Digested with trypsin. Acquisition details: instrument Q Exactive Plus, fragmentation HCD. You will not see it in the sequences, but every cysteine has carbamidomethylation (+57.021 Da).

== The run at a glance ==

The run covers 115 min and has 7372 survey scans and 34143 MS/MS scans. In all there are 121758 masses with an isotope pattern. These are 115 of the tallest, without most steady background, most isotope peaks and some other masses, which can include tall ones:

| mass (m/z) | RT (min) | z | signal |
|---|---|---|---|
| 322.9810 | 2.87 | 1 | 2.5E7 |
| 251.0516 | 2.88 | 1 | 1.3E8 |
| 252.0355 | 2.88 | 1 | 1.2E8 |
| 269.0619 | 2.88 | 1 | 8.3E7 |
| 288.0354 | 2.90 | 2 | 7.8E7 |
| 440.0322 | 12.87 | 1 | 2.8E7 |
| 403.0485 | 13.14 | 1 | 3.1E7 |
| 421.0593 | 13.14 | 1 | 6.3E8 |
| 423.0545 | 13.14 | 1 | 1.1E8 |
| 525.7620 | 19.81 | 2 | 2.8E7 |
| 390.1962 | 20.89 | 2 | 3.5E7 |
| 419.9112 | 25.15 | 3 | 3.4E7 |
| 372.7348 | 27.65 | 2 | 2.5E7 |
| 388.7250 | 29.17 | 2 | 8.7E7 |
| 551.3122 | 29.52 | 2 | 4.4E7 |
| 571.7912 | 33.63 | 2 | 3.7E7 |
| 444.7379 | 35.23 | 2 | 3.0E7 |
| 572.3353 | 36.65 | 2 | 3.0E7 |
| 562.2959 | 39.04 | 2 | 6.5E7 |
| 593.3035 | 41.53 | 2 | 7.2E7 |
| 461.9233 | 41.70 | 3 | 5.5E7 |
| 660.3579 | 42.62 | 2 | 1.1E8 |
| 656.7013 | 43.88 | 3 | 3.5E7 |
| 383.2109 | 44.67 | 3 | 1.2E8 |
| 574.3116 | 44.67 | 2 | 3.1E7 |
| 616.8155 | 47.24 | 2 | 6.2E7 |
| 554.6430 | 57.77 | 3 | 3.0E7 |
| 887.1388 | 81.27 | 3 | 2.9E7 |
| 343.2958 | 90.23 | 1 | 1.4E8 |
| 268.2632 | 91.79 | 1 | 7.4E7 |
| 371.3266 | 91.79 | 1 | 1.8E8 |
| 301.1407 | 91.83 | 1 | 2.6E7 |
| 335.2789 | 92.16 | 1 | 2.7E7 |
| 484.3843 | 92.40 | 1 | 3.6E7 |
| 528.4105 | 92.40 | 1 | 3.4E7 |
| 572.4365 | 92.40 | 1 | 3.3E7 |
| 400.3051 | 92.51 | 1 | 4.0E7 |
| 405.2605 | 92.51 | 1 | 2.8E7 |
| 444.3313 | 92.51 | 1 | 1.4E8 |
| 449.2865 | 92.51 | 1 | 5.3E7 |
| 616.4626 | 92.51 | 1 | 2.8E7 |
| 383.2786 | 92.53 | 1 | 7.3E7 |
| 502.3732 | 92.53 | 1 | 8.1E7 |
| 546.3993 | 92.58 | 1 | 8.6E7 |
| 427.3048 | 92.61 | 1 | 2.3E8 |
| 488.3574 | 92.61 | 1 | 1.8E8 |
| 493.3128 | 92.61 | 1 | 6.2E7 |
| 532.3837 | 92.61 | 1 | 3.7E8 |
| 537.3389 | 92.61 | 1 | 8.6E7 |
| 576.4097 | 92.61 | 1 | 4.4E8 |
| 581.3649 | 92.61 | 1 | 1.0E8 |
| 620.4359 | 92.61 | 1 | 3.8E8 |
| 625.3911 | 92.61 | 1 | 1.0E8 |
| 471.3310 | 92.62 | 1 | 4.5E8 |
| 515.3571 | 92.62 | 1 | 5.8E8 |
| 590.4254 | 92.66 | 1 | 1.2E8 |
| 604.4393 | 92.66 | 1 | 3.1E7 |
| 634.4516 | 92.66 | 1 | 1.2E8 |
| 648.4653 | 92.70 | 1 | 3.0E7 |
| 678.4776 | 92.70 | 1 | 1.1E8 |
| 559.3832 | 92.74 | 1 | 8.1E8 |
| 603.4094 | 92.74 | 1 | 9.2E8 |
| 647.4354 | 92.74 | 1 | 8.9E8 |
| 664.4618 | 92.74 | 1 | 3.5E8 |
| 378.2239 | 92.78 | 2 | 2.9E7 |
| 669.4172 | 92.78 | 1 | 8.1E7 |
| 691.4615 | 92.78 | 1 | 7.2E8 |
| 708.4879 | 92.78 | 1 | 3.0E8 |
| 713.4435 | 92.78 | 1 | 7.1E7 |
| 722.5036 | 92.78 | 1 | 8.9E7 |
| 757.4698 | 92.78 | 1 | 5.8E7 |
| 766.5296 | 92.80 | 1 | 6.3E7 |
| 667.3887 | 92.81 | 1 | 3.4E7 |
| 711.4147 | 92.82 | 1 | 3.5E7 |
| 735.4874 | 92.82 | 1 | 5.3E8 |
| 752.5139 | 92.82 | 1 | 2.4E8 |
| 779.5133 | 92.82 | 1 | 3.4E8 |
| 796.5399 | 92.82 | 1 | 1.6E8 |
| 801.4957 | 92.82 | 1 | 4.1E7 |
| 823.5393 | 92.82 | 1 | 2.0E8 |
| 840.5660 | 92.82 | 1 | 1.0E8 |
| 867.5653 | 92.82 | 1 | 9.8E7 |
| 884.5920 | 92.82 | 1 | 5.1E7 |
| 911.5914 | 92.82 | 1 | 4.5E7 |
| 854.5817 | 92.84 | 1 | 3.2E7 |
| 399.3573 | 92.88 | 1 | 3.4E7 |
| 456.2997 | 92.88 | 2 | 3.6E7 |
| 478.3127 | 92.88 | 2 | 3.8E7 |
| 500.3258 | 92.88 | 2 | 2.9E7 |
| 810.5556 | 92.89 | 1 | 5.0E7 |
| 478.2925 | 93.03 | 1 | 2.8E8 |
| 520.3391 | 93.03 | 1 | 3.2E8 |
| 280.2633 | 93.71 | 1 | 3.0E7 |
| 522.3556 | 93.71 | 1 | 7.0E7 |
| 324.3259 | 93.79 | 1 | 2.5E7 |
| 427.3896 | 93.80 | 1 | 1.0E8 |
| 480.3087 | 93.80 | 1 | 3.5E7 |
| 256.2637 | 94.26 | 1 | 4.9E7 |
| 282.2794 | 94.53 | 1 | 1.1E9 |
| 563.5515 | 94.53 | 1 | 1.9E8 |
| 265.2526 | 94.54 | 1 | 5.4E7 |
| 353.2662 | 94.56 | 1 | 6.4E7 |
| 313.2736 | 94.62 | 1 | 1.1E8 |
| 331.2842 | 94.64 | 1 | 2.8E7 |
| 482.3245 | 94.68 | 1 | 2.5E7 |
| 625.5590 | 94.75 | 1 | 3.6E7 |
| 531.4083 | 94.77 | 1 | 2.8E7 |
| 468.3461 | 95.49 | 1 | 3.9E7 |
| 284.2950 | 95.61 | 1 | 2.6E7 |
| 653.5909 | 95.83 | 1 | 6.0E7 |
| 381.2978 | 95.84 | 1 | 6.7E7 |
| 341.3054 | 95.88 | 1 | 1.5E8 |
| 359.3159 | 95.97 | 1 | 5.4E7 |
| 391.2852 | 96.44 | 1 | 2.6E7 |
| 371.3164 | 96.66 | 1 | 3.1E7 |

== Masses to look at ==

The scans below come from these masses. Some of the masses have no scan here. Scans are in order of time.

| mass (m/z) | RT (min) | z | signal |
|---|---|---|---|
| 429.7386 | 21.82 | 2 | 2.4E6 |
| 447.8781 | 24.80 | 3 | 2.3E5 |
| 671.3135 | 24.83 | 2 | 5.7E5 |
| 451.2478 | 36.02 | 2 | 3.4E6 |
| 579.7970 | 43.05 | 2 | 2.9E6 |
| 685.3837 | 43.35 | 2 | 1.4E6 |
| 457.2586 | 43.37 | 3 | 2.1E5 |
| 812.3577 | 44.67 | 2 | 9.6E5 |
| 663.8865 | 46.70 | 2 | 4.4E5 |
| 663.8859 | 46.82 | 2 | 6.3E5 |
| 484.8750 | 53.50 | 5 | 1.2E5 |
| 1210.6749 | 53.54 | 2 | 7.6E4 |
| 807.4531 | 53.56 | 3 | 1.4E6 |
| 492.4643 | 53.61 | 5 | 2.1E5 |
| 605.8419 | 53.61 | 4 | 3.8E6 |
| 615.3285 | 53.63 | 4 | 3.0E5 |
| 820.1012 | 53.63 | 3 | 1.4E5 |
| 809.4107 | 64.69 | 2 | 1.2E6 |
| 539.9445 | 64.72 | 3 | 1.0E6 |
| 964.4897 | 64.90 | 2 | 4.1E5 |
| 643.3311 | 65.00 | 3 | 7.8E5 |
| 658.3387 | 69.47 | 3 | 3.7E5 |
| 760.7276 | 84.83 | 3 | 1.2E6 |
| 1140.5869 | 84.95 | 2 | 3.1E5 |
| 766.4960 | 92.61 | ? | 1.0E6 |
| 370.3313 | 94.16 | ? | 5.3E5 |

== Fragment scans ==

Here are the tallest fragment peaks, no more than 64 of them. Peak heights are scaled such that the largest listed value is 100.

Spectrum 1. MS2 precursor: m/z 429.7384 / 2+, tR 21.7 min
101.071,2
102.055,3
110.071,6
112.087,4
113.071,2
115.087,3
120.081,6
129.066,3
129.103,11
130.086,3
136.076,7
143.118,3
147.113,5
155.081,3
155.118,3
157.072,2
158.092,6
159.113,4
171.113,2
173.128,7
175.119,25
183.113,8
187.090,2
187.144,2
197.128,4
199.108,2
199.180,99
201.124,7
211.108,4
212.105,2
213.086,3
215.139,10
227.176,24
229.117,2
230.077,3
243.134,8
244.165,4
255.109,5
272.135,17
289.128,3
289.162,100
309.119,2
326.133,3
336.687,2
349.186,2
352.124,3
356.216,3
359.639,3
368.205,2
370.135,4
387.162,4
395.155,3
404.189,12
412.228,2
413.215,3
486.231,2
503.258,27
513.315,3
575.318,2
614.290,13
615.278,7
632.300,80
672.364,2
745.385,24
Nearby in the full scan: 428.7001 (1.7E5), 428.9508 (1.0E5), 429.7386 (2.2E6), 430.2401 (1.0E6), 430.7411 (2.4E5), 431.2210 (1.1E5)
Labelled peaks: none made
First choice: unknown

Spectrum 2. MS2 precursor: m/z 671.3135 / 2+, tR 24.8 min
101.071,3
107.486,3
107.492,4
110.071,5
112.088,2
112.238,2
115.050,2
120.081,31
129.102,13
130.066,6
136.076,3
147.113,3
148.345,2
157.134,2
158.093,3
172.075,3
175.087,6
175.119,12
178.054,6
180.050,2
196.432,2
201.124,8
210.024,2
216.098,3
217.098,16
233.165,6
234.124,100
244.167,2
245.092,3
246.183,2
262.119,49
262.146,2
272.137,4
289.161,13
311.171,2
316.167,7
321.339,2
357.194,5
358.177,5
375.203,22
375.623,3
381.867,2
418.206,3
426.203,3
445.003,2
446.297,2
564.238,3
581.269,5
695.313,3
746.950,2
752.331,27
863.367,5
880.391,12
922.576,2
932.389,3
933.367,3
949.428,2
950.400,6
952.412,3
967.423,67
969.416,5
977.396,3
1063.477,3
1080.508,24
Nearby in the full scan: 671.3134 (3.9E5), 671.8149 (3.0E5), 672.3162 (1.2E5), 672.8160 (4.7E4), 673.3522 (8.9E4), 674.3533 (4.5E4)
Labelled peaks:
- y1 +R, 175.119
- y2 +N, 289.161
- y3 +E, 418.206
- y4 +Y, 581.269
- y5 +N, 695.313
- y6 +G, 752.331
- y7 +Q, 880.391
- y8 +S, 967.423
- y9 +I, 1080.508
- b2 +NF, 262.119
- b3 +I, 375.203
- y1-NH3, 158.093
- y2-NH3, 272.137
- y4-NH3, 564.238
- y7-NH3, 863.367
- y8-NH3, 950.400
- y9-NH3, 1063.477
- b2-NH3, 245.092
- b3-H2O, 357.194
- b3-NH3, 358.177
- a2, 234.124
- internal IS, 201.124
- internal SQ, 216.098
- immonium Q, 101.071
- immonium R-NH3, 112.088
- immonium F, 120.081
- immonium Y, 136.076
First choice: NFISQGNYENR, probability 99%

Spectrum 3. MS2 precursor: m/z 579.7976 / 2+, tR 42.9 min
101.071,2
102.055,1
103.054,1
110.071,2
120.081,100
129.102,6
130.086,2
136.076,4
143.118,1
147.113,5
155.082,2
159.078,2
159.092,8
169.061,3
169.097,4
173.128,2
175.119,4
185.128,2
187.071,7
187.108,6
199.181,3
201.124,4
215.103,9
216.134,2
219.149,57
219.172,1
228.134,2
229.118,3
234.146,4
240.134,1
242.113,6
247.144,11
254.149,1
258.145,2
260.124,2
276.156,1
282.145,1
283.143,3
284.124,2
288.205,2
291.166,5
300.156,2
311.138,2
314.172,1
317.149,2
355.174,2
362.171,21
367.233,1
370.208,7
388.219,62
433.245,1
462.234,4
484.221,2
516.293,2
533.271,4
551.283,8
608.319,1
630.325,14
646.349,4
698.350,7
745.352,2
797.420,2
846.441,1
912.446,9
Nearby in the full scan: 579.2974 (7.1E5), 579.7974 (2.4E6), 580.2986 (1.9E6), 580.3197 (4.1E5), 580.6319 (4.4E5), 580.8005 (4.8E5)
Labelled peaks:
- y1 +K, 147.113
- y2 +S, 234.146
- y3 +G, 291.166
- y4 +P, 388.219
- y5 +Y, 551.283
- y6 +F, 698.350
- y7 +V, 797.420
- y8 +D, 912.446
- b2 +FV, 247.144
- b3 +D, 362.171
- y1-H2O, 129.102
- y1-NH3, 130.086
- y2-H2O, 216.134
- y4-H2O, 370.208
- y5-H2O, 533.271
- a2, 219.149
- internal PG, 155.082
- internal VD-CO, 187.108
- internal VD, 215.103
- internal PGS, 242.113
- internal FY-CO, 283.143
- internal FY, 311.138
- internal VDV, 314.172
- immonium F, 120.081
- immonium Y, 136.076
First choice: FVDVFYPGSK, probability 99%

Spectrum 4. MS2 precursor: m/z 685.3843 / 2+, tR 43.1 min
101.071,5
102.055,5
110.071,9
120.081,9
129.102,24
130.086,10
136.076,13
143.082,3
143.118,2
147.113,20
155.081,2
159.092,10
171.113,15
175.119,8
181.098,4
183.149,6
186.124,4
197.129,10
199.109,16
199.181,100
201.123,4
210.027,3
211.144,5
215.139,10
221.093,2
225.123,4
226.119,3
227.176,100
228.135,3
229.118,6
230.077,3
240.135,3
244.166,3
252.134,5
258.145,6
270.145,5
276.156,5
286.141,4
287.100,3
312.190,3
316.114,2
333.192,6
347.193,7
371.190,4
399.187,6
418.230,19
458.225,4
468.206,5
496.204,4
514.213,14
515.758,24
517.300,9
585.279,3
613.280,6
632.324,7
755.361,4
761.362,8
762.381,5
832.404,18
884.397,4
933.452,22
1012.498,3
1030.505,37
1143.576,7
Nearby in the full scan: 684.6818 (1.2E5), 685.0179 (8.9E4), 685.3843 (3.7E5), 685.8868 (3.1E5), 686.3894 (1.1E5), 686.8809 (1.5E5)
Labelled peaks:
- y1 +K, 147.113
- y2 +E, 276.156
- y3 +A, 347.193
- y4 +A, 418.230
- y5 +V, 517.300
- y6 +D, 632.324
- y7 +E, 761.362
- y8 +A, 832.404
- y9 +T, 933.452
- y10 +P, 1030.505
- y10++, 515.758
- b2 +II, 227.176
- y1-H2O, 129.102
- y1-NH3, 130.086
- y2-H2O, 258.145
- y9-H2O++, 458.225
- y10-H2O, 1012.498
- a2, 199.181
- internal AA, 143.082
- internal VA-CO, 143.118
- internal VA, 171.113
- internal PT-H2O, 181.098
- internal LP-CO, 183.149
- internal PT, 199.109
- internal LP, 211.144
- internal PTA-H2O, 252.134
- internal PTA, 270.145
- internal DVA, 286.141
- internal LPT, 312.190
- internal AED, 316.114
- internal VAAE, 371.190
- internal PTAE, 399.187
- internal PTAED, 514.213
- internal PTAEDV, 613.280
- immonium E, 102.055
First choice: IILPTAEDVAAEK, probability 99%

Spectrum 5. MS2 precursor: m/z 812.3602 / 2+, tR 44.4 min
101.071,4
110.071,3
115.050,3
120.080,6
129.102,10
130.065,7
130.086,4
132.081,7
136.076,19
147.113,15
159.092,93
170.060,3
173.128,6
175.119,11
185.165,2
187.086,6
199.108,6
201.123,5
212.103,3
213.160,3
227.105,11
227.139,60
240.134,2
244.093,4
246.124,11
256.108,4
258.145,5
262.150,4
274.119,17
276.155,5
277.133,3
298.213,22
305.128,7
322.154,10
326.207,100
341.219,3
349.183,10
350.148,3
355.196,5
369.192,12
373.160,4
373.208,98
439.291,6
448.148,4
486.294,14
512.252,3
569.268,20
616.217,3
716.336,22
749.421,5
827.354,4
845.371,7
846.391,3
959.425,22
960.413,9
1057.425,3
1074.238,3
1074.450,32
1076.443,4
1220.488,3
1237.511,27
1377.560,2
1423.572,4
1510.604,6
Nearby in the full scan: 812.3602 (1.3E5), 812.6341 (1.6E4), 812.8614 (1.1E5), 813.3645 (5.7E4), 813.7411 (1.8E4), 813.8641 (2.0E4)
Labelled peaks:
- y1 +R, 175.119
- y2 +S, 262.150
- y3 +S, 349.183
- y4 +Y, 512.252
- y5 +G, 569.268
- y6 +F, 716.336
- y7 +E, 845.371
- y8 +N, 959.425
- y9 +D, 1074.450
- y10 +Y, 1237.511
- b2 +IS, 201.123
- y9-NH3, 1057.425
- y10-NH3, 1220.488
- b3-H2O, 369.192
- a2, 173.128
- immonium F, 120.080
- immonium Y, 136.076
- immonium W, 159.092
First choice: ISWYDNEFGYSSR, probability 99%

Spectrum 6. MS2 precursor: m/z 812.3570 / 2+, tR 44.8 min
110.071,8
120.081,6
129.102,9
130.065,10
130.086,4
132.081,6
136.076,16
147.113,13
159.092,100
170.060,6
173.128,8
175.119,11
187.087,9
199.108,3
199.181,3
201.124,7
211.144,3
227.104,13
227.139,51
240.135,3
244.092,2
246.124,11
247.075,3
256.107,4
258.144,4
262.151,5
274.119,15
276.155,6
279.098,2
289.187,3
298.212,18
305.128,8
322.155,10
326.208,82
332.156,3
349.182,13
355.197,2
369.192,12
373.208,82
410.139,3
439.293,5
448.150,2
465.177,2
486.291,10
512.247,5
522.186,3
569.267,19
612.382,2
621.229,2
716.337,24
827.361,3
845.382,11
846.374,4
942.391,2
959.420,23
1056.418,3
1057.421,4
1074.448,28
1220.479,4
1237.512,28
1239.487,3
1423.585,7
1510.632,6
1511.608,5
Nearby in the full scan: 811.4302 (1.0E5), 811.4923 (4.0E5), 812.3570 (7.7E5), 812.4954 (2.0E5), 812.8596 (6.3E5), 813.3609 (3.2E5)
Same precursor as scan 5 and at about the same time. The peaks in common include that scan's y3, y4, y5, y6, y7, y8, y9 and y10.
Labelled peaks:
- y1 +R, 175.119
- y2 +S, 262.151
- y3 +S, 349.182
- y4 +Y, 512.247
- y5 +G, 569.267
- y6 +F, 716.337
- y7 +E, 845.382
- y8 +N, 959.420
- y9 +D, 1074.448
- y10 +Y, 1237.512
- y11 +W, 1423.585
- y12 +S, 1510.632
- b2 +IS, 201.124
- y3-NH3, 332.156
- y7-H2O, 827.361
- y8-NH3, 942.391
- y9-NH3, 1057.421
- y10-NH3, 1220.479
- b3-H2O, 369.192
- a2, 173.128
- internal NE, 244.092
- internal SW-CO, 246.124
- internal SW-H2O, 256.107
- internal SW, 274.119
- internal YD, 279.098
- internal WYD, 465.177
- internal YDNE, 522.186
- immonium F, 120.081
- immonium Y, 136.076
- immonium W, 159.092
First choice: ISWYDNEFGYSSR, probability 99%

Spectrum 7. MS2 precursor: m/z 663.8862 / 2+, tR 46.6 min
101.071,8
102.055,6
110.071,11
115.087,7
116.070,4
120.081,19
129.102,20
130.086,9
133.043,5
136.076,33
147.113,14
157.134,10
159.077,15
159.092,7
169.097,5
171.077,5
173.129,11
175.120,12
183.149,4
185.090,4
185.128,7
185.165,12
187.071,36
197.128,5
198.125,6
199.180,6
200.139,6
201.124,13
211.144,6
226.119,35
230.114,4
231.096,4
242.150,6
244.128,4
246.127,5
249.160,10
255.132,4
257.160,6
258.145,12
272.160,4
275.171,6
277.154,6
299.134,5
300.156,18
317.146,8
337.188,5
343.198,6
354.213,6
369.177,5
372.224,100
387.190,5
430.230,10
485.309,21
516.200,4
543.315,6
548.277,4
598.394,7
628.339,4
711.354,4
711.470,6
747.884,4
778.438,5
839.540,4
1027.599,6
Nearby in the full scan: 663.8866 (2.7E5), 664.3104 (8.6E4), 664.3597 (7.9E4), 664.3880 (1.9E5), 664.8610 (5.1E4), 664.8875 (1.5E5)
Labelled peaks: none made
First choice: unidentified

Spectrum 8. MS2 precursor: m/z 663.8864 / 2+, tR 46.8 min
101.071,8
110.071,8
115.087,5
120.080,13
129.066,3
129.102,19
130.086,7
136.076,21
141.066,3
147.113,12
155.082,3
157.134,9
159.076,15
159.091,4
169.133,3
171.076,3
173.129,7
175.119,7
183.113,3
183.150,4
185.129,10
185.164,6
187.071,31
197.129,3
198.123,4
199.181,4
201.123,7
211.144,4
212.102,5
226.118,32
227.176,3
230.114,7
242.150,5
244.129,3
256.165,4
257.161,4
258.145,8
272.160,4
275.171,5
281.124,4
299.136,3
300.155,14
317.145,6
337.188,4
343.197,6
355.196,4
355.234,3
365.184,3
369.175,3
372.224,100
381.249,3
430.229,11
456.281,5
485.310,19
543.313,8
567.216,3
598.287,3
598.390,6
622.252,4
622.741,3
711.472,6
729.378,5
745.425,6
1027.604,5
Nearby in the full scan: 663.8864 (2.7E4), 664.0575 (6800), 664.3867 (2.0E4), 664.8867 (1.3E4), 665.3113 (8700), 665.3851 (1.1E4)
Labelled peaks: none made
First choice: unidentified

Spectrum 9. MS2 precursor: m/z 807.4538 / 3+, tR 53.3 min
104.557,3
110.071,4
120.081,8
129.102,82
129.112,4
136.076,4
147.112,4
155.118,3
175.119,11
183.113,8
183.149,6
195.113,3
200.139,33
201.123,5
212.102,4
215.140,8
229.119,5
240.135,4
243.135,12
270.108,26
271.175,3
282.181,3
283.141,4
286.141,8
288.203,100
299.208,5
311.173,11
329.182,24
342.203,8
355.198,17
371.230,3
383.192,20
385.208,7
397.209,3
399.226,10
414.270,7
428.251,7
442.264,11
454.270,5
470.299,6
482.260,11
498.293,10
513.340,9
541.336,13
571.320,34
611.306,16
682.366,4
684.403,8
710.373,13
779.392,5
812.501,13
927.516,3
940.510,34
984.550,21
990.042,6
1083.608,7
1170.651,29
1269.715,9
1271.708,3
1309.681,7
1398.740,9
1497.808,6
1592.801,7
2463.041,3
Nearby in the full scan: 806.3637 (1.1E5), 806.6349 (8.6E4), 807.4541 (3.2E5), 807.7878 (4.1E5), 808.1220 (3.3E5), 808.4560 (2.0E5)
Labelled peaks:
- y1 +R, 175.119
- y2 +I, 288.203
- y5 +PAD, 571.320
- y6 +I, 684.403
- y7 +K, 812.501
- y8 +D, 927.516
- y9 +G, 984.550
- y10 +V, 1083.608
- y11 +S, 1170.651
- y12 +V, 1269.715
- y13 +E, 1398.740
- y14 +V, 1497.808
- y18++, 940.510
- y19++ +V, 990.042
- b2 +AK, 200.139
- b3 +E, 329.182
- b4 +I, 442.264
- b5 +V, 541.336
- b5++, 271.175
- b2-NH3, 183.113
- b3-H2O, 311.173
- b8-NH3++, 397.209
- a4, 414.270
- a5, 513.340
- internal DL-CO, 201.123
- internal EI-CO, 215.140
- internal DL, 229.119
- internal EI, 243.135
- internal PGD, 270.108
- internal IPA, 282.181
- internal GDL, 286.141
- internal EIV, 342.203
- internal KEI, 371.230
- internal PGDL, 383.192
- internal GDLV, 385.208
- internal DKIP, 454.270
- internal KEIV, 470.299
- internal PGDLV, 482.260
- internal PGDLVE, 611.306
- immonium R, 129.112
First choice: AKEIVPGDLVEVSVGDKIPADIR, probability 99%

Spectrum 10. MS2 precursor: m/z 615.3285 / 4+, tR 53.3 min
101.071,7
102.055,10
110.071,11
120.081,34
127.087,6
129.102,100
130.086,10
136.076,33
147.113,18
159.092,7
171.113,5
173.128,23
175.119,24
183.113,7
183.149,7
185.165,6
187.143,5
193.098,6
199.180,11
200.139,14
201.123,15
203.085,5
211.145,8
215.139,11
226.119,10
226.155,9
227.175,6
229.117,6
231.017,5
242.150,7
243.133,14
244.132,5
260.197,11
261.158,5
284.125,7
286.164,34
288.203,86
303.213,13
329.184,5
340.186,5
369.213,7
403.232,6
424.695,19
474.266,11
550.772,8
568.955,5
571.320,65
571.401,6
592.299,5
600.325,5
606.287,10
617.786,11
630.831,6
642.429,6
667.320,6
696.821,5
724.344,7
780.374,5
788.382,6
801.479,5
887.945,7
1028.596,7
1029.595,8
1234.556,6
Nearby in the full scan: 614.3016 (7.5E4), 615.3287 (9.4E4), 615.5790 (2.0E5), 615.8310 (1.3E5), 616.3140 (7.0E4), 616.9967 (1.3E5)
Labelled peaks:
- y1 +R, 175.119
- y2 +I, 288.203
- y3 +D, 403.232
- y4 +A, 474.266
- y5 +P, 571.320
- y5++, 286.164
- b2 +AK, 200.139
- b3 +E, 329.184
- b8++, 424.695
- b17++, 887.945
- b17+++, 592.299
- b2-NH3, 183.113
- internal PAD, 284.125
- immonium E, 102.055
First choice: AKEIVPGDLVEVSVGDKIPADIR and a calcium ion in place of two protons (+37.947 Da), position not fixed by the fragments, probability 40%; alternatively something unlisted, probability 60%

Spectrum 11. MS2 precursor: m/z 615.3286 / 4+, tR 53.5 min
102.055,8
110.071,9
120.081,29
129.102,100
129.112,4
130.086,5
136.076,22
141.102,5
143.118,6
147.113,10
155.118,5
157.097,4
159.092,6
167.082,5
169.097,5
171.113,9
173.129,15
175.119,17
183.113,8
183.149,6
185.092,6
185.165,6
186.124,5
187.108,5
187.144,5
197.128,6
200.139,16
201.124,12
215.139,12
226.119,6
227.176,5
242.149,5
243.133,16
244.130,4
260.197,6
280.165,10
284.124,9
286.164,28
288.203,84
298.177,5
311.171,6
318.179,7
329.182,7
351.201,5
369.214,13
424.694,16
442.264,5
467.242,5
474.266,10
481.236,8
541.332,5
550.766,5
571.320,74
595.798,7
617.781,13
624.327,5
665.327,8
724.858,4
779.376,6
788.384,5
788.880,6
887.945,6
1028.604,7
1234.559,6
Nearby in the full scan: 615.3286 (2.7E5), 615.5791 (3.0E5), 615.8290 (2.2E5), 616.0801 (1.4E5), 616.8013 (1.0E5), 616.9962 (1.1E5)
Relative to scan 9, this peptide measures about 37.95 Da heavier. The peaks in common include that scan's b2, b3, b4, b5, y1, y2 and y5.
Labelled peaks:
- y1 +R, 175.119
- y2 +I, 288.203
- y4 +AD, 474.266
- y5 +P, 571.320
- y5++, 286.164
- b2 +AK, 200.139
- b3 +E, 329.182
- b4 +I, 442.264
- b5 +V, 541.332
- b8++ +PGD(ca), 424.694
- b9++ +L, 481.236
- b17++, 887.945
- b2-NH3, 183.113
- b3-H2O, 311.171
- internal SVG-H2O, 226.119
- internal SVG, 244.130
- internal PAD, 284.124
- immonium E, 102.055
- immonium R, 129.112
First choice: AKEIVPGDLVEVSVGDKIPADIR with a calcium ion in place of two protons (+37.947 Da); the site is not settled, probability 90%

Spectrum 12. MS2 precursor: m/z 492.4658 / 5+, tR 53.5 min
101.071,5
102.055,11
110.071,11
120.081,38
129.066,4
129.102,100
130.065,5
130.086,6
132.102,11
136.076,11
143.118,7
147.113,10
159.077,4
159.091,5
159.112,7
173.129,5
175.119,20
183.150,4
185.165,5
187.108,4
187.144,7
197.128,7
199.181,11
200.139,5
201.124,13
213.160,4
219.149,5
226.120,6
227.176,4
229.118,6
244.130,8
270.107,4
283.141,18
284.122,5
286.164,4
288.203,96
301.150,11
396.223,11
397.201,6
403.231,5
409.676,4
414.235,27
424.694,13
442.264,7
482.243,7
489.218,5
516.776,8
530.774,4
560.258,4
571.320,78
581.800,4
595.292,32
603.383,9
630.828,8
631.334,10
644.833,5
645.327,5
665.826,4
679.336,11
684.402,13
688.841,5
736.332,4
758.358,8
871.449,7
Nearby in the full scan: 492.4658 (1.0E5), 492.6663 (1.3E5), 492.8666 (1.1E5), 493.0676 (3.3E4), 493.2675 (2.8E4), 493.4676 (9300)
Relative to scan 9, the neutral mass is about 37.95 Da heavier. Recurring here: that scan's b2, b4, y1, y2, y5 and y6.
Labelled peaks:
- y1 +R, 175.119
- y2 +I, 288.203
- y3 +D, 403.231
- y5 +PA, 571.320
- y5++, 286.164
- y6 +I, 684.402
- b2 +AK, 200.139
- b4 +EI, 442.264
- b8++, 424.694
- b10++ +LV, 530.774
- b11++ +E, 595.292
- b12++ +V, 644.833
- b13-H2O++, 679.336
- internal SVG-H2O, 226.120
- internal SVG, 244.130
- internal PAD, 284.122
- internal GDK, 301.150
- internal GDKI, 414.235
- immonium E, 102.055
First choice: AKEIVPGDLVEVSVGDKIPADIR, carrying a potassium ion in place of a proton (+37.956 Da) at an undetermined site, probability 90%

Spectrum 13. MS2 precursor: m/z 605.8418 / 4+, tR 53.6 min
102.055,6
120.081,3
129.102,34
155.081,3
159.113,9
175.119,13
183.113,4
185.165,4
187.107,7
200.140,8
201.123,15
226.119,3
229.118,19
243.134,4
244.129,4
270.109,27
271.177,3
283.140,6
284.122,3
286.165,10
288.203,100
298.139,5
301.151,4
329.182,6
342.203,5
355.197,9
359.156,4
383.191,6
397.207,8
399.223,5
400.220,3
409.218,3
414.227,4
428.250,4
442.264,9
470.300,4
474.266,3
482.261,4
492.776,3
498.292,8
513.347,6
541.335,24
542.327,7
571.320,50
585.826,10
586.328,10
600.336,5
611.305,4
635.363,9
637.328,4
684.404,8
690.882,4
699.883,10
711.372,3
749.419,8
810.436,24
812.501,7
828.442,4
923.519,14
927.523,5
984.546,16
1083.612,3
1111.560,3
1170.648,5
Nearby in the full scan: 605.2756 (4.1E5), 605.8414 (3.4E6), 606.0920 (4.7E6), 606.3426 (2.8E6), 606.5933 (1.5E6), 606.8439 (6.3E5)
Same neutral mass as scan 9, in a different charge state and at about the same time. Recurring here: scan 9's y2, y5, y6, y7, y8, y9, y10 and y11.
Labelled peaks:
- y1 +R, 175.119
- y2 +I, 288.203
- y4 +AD, 474.266
- y5 +P, 571.320
- y5++, 286.165
- y6 +I, 684.404
- y7 +K, 812.501
- y8 +D, 927.523
- y9 +G, 984.546
- y9++, 492.776
- y10 +V, 1083.612
- y11 +S, 1170.648
- y11++, 585.826
- y12++ +V, 635.363
- y13++ +E, 699.883
- y14++ +V, 749.419
- b2 +AK, 200.140
- b3 +E, 329.182
- b4 +I, 442.264
- b5 +V, 541.335
- b8 +PGD, 810.436
- b9 +L, 923.519
- y2-NH3, 271.177
- y13-H2O++, 690.882
- b2-NH3, 183.113
- b8-NH3++, 397.207
- internal PG, 155.081
- internal VS-CO, 159.113
- internal VS, 187.107
- internal DL-CO, 201.123
- internal DL, 229.118
- internal EI, 243.134
- internal DK, 244.129
- internal PGD, 270.109
- internal PAD, 284.122
- internal GDK, 301.151
- internal EIV, 342.203
- internal SVGD, 359.156
- internal PGDL, 383.191
- internal VGDK, 400.220
- internal KEIV, 470.300
- internal PGDLV, 482.261
- internal PGDLVE, 611.305
- immonium E, 102.055
- y11++ M+1, 586.328
First choice: AKEIVPGDLVEVSVGDKIPADIR, probability 99%

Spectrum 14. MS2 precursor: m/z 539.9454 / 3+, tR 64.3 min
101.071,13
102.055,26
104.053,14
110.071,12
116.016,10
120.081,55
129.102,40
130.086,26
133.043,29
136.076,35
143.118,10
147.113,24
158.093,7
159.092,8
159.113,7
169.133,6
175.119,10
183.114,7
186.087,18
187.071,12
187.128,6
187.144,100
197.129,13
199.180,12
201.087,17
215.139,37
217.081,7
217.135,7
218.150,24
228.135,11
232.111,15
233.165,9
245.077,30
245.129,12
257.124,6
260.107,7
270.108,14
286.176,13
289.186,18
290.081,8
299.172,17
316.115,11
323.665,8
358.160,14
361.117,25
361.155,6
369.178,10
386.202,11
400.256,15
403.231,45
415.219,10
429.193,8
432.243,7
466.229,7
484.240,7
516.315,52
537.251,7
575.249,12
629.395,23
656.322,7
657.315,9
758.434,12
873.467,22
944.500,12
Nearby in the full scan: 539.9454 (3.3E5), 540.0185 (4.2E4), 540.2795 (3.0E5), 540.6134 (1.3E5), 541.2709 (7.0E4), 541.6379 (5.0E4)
Labelled peaks:
- y1 +K, 147.113
- y2 +A, 218.150
- y3 +A, 289.186
- y4 +N, 403.231
- y5 +I, 516.315
- y6 +L, 629.395
- y7 +E, 758.434
- y8 +D, 873.467
- y9 +A, 944.500
- y1-H2O, 129.102
- y1-NH3, 130.086
- y4-NH3, 386.202
- b2-H2O, 183.114
- internal NAA, 257.124
- internal INA, 299.172
- internal ADE, 316.115
- internal DEL, 358.160
- internal AEC, 361.117
- immonium E, 102.055
- immonium C(cam), 133.043
First choice: TVAECLADELINAAK, probability 99%

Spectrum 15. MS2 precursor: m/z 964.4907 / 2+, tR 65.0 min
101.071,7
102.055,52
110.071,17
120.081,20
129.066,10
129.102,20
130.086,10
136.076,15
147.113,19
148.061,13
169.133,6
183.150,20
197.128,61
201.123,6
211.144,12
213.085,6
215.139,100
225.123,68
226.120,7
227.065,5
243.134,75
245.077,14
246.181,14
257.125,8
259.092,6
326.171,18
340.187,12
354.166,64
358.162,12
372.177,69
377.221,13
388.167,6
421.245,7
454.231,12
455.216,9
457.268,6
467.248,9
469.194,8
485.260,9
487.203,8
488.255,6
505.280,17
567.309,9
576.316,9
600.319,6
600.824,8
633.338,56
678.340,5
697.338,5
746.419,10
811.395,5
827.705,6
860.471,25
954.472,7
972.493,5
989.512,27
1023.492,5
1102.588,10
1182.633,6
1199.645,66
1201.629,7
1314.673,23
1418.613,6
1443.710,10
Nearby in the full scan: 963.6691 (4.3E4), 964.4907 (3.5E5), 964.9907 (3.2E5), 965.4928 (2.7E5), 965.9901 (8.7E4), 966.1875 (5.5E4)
Labelled peaks:
- y1 +K, 147.113
- y2 +V, 246.181
- y3 +M, 377.221
- y4 +Q, 505.280
- y5 +A, 576.316
- y6 +G, 633.338
- y7 +L, 746.419
- y8 +N, 860.471
- y9 +E, 989.512
- y10 +I, 1102.588
- y11 +P, 1199.645
- y11++, 600.319
- y12 +D, 1314.673
- y13 +E, 1443.710
- b2 +EI, 243.134
- b3 +E, 372.177
- b4 +L, 485.260
- y1-H2O, 129.102
- y1-NH3, 130.086
- y4-NH3, 488.255
- b2-H2O, 225.123
- b3-H2O, 354.166
- b4-H2O, 467.248
- a1, 102.055
- a2, 215.139
- a4, 457.268
- internal GA, 129.066
- internal PI-CO, 183.150
- internal PI, 211.144
- internal DP, 213.085
- internal ED-H2O, 227.065
- internal ED, 245.077
- internal GAQ, 257.125
- internal DPI, 326.171
- internal PIE, 340.187
- internal LED, 358.162
- internal GAQM, 388.167
- internal PIEN, 454.231
- internal LEDP, 455.216
- internal ELED, 487.203
- internal PIENL, 567.309
- immonium Q, 101.071
- y11++ M+1, 600.824
First choice: EIELEDPIENLGAQMVK, probability 50%; alternatively EIELEDPIENIGAQMVK, probability 50%
Mass alone cannot separate the I and L versions.

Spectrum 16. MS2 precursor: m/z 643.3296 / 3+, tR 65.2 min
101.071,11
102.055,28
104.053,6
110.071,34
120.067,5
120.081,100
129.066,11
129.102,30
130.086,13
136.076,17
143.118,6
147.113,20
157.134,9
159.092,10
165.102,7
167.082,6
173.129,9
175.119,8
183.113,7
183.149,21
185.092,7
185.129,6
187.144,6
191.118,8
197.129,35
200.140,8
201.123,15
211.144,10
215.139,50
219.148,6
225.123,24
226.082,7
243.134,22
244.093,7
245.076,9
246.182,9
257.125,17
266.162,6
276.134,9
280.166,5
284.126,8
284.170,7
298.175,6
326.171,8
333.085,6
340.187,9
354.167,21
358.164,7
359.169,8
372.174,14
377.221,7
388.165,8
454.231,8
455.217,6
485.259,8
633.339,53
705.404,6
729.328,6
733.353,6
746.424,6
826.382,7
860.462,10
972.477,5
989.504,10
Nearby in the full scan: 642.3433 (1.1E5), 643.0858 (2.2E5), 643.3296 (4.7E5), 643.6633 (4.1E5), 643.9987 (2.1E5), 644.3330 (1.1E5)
Labelled peaks:
- y1 +K, 147.113
- y2 +V, 246.182
- y3 +M, 377.221
- y6 +GAQ, 633.339
- y7 +L, 746.424
- y8 +N, 860.462
- y9 +E, 989.504
- b2 +EI, 243.134
- b3 +E, 372.174
- b4 +L, 485.259
- b6 +ED, 729.328
- b7 +P, 826.382
- y1-H2O, 129.102
- y1-NH3, 130.086
- y9-NH3, 972.477
- b2-H2O, 225.123
- b3-H2O, 354.167
- a1, 102.055
- a2, 215.139
- internal GAQ, 257.125
- internal DPI, 326.171
- internal PIE, 340.187
- internal GAQM, 388.165
- internal PIEN, 454.231
- immonium Q, 101.071
- immonium M, 104.053
First choice: EIELEDPIENLGAQMVK, probability 50%; alternatively EIELEDPIENIGAQMVK, probability 50%
Mass alone cannot separate the I and L versions.

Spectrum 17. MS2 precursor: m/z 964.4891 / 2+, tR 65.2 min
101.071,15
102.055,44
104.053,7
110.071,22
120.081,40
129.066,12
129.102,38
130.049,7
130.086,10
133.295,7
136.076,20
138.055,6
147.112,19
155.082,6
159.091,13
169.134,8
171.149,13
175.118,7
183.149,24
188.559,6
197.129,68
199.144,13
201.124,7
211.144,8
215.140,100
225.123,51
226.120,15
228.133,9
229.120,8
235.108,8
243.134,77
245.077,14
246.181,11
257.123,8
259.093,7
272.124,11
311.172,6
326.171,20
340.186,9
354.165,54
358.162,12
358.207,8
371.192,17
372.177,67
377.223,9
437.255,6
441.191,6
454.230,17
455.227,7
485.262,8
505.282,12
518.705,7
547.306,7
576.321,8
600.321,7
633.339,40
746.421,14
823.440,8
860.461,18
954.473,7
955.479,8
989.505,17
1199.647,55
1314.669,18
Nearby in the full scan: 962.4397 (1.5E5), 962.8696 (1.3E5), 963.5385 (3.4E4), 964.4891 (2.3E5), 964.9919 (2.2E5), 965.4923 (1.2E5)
Labelled peaks:
- y1 +K, 147.112
- y2 +V, 246.181
- y3 +M, 377.223
- y4 +Q, 505.282
- y5 +A, 576.321
- y6 +G, 633.339
- y7 +L, 746.421
- y8 +N, 860.461
- y9 +E, 989.505
- y11 +PI, 1199.647
- y11++, 600.321
- y12 +D, 1314.669
- b2 +EI, 243.134
- b3 +E, 372.177
- b4 +L, 485.262
- y1-H2O, 129.102
- y1-NH3, 130.086
- b2-H2O, 225.123
- b3-H2O, 354.165
- a1, 102.055
- a2, 215.140
- precursor-H2O++, 955.479
- internal GA, 129.066
- internal PI-CO, 183.149
- internal PI, 211.144
- internal NL, 228.133
- internal ED, 245.077
- internal GAQ, 257.123
- internal DPI, 326.171
- internal PIE, 340.186
- internal LED, 358.162
- internal PIEN, 454.230
- immonium Q, 101.071
- immonium M, 104.053
First choice: EIELEDPIENLGAQMVK, probability 50%; alternatively EIELEDPIENIGAQMVK, probability 50%
Mass alone cannot separate the I and L versions.

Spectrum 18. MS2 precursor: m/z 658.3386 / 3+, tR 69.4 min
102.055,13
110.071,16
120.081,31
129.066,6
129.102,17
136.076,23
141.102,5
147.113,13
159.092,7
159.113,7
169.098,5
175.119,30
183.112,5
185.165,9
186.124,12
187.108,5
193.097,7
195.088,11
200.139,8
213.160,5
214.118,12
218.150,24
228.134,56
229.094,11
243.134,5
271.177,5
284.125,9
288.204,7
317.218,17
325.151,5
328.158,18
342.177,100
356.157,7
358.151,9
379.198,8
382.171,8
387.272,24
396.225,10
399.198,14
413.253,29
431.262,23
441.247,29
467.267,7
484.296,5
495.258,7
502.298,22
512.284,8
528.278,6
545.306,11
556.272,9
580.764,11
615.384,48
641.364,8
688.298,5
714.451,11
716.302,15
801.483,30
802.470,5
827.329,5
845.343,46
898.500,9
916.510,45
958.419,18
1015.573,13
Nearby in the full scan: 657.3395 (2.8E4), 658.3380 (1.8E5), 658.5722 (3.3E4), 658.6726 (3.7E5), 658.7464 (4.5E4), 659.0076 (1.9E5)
Labelled peaks:
- y2 +VR(me), 288.204
- y3 +V, 387.272
- y4 +D, 502.298
- y5 +L, 615.384
- y6 +V, 714.451
- y7 +S, 801.483
- y8 +D, 916.510
- y9 +V, 1015.573
- b2 +GH, 195.088
- b3 +Y, 358.151
- b7, 716.302
- b8 +E, 845.343
- b9 +L, 958.419
- y2-NH3, 271.177
- y8-H2O, 898.500
- b8-H2O, 827.329
- immonium E, 102.055
- immonium H, 110.071
- immonium Y, 136.076
First choice: GHYTEGAELVDSVLDVVR(me), probability 35%; alternatively GHYTEGAELVDSVLD(me)VVR, probability 30%; alternatively something unlisted, probability 35%
The fragments leave the site open.

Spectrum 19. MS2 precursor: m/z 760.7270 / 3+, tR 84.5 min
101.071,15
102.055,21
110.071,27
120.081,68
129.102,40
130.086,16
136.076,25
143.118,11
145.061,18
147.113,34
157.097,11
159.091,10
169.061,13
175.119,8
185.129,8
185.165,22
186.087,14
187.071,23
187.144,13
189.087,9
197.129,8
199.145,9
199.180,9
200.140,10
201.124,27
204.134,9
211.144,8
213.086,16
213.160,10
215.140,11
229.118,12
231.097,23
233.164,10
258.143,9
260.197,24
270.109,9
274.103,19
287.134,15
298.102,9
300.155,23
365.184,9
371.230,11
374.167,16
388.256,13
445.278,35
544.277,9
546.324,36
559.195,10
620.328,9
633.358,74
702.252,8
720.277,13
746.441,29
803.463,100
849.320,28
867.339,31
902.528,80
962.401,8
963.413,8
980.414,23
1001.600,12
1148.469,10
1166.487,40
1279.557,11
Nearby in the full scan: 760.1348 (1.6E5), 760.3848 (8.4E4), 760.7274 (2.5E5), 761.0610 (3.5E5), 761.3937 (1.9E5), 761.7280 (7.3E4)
Labelled peaks: none made
First choice: no confident match

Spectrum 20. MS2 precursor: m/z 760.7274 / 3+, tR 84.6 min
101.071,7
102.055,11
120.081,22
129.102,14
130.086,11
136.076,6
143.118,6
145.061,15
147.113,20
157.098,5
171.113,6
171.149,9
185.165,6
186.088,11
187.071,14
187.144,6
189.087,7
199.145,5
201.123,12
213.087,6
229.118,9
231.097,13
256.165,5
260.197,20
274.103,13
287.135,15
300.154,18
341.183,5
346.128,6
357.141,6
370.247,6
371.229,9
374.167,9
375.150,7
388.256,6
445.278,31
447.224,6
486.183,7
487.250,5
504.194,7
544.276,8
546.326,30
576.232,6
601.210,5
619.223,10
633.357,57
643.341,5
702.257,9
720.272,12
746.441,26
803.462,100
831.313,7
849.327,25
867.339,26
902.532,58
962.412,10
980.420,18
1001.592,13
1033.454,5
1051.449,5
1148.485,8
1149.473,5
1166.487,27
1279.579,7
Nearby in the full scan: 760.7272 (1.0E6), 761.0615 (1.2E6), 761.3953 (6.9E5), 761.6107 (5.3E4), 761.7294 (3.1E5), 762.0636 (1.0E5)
Labelled peaks: none made
First choice: no reliable match

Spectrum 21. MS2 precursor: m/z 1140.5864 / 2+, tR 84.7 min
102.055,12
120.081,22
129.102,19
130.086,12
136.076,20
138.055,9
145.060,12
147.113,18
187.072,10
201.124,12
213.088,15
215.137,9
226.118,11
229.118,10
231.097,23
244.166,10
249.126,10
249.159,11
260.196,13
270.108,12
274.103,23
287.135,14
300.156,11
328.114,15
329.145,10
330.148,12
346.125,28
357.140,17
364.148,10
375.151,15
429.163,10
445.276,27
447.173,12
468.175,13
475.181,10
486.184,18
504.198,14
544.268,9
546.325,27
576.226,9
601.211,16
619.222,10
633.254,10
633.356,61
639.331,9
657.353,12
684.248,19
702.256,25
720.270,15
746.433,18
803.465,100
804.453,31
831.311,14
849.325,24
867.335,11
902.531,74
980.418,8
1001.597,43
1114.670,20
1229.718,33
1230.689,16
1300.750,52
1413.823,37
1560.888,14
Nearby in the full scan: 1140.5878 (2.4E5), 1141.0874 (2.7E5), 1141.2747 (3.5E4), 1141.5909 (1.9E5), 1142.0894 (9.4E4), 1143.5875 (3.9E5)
Labelled peaks: none made
First choice: no reliable match

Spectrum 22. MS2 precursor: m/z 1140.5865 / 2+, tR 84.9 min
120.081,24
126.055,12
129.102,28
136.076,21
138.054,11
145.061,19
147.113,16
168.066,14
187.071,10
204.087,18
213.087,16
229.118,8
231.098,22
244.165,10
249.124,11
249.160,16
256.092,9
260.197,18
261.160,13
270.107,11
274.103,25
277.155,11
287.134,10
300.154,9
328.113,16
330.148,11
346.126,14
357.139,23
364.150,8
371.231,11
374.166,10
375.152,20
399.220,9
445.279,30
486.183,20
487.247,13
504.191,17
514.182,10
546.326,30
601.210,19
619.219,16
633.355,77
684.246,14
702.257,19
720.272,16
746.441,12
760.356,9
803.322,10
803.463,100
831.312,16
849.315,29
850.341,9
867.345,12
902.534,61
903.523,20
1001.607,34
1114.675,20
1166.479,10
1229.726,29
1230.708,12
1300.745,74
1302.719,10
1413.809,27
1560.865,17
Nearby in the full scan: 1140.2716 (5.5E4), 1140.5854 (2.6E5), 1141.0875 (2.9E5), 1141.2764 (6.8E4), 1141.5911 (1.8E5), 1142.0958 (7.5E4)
Labelled peaks: none made
First choice: unidentified

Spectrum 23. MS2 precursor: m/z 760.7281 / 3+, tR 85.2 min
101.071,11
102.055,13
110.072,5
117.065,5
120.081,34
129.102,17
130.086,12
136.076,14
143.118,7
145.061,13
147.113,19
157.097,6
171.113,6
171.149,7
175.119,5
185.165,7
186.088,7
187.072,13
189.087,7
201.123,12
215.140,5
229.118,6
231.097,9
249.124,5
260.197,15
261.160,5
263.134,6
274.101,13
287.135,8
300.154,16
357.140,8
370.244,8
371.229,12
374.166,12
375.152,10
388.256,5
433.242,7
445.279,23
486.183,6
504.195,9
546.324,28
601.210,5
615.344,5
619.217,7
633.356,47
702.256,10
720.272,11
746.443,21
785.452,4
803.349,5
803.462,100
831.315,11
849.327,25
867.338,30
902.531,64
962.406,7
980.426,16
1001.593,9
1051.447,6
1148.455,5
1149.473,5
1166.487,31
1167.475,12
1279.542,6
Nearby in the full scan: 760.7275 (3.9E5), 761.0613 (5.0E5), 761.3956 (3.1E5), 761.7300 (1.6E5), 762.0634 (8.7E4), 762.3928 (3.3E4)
Labelled peaks: none made
First choice: no reliable match

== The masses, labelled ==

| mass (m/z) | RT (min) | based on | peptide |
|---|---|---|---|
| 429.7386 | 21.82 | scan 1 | no label |
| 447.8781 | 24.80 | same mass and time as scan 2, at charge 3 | NFISQGNYENR |
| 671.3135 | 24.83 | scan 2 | NFISQGNYENR |
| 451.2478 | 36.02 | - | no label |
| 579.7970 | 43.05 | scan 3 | FVDVFYPGSK |
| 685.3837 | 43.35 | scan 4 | IILPTAEDVAAEK |
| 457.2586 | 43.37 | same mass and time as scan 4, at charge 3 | IILPTAEDVAAEK |
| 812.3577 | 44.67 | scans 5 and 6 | ISWYDNEFGYSSR |
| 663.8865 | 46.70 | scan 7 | no label |
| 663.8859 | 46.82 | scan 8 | no label |
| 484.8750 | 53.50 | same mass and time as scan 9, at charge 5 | AKEIVPGDLVEVSVGDKIPADIR |
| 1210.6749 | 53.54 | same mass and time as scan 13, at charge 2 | AKEIVPGDLVEVSVGDKIPADIR |
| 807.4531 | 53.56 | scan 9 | AKEIVPGDLVEVSVGDKIPADIR |
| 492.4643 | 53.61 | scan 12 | AKEIVPGDLVEVSVGDKIPADIR plus a potassium ion in place of a proton (+37.956 Da), site not determined |
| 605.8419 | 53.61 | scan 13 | AKEIVPGDLVEVSVGDKIPADIR |
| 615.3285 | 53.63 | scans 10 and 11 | AKEIVPGDLVEVSVGDKIPADIR with a calcium ion in place of two protons (+37.947 Da); the site is not settled |
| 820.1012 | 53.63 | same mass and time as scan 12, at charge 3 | AKEIVPGDLVEVSVGDKIPADIR + a potassium ion in place of a proton (+37.956 Da) (site open) |
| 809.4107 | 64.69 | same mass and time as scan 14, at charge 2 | TVAECLADELINAAK |
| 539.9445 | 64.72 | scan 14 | TVAECLADELINAAK |
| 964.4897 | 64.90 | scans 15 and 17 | EIELEDPIENLGAQMVK (I or L uncertain) |
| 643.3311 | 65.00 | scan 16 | EIELEDPIENLGAQMVK (I or L uncertain) |
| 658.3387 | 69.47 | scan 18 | GHYTEGAELVDSVLDVVR(me) (only a guess) |
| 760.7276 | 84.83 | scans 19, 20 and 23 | no label |
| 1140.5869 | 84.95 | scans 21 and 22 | no label |
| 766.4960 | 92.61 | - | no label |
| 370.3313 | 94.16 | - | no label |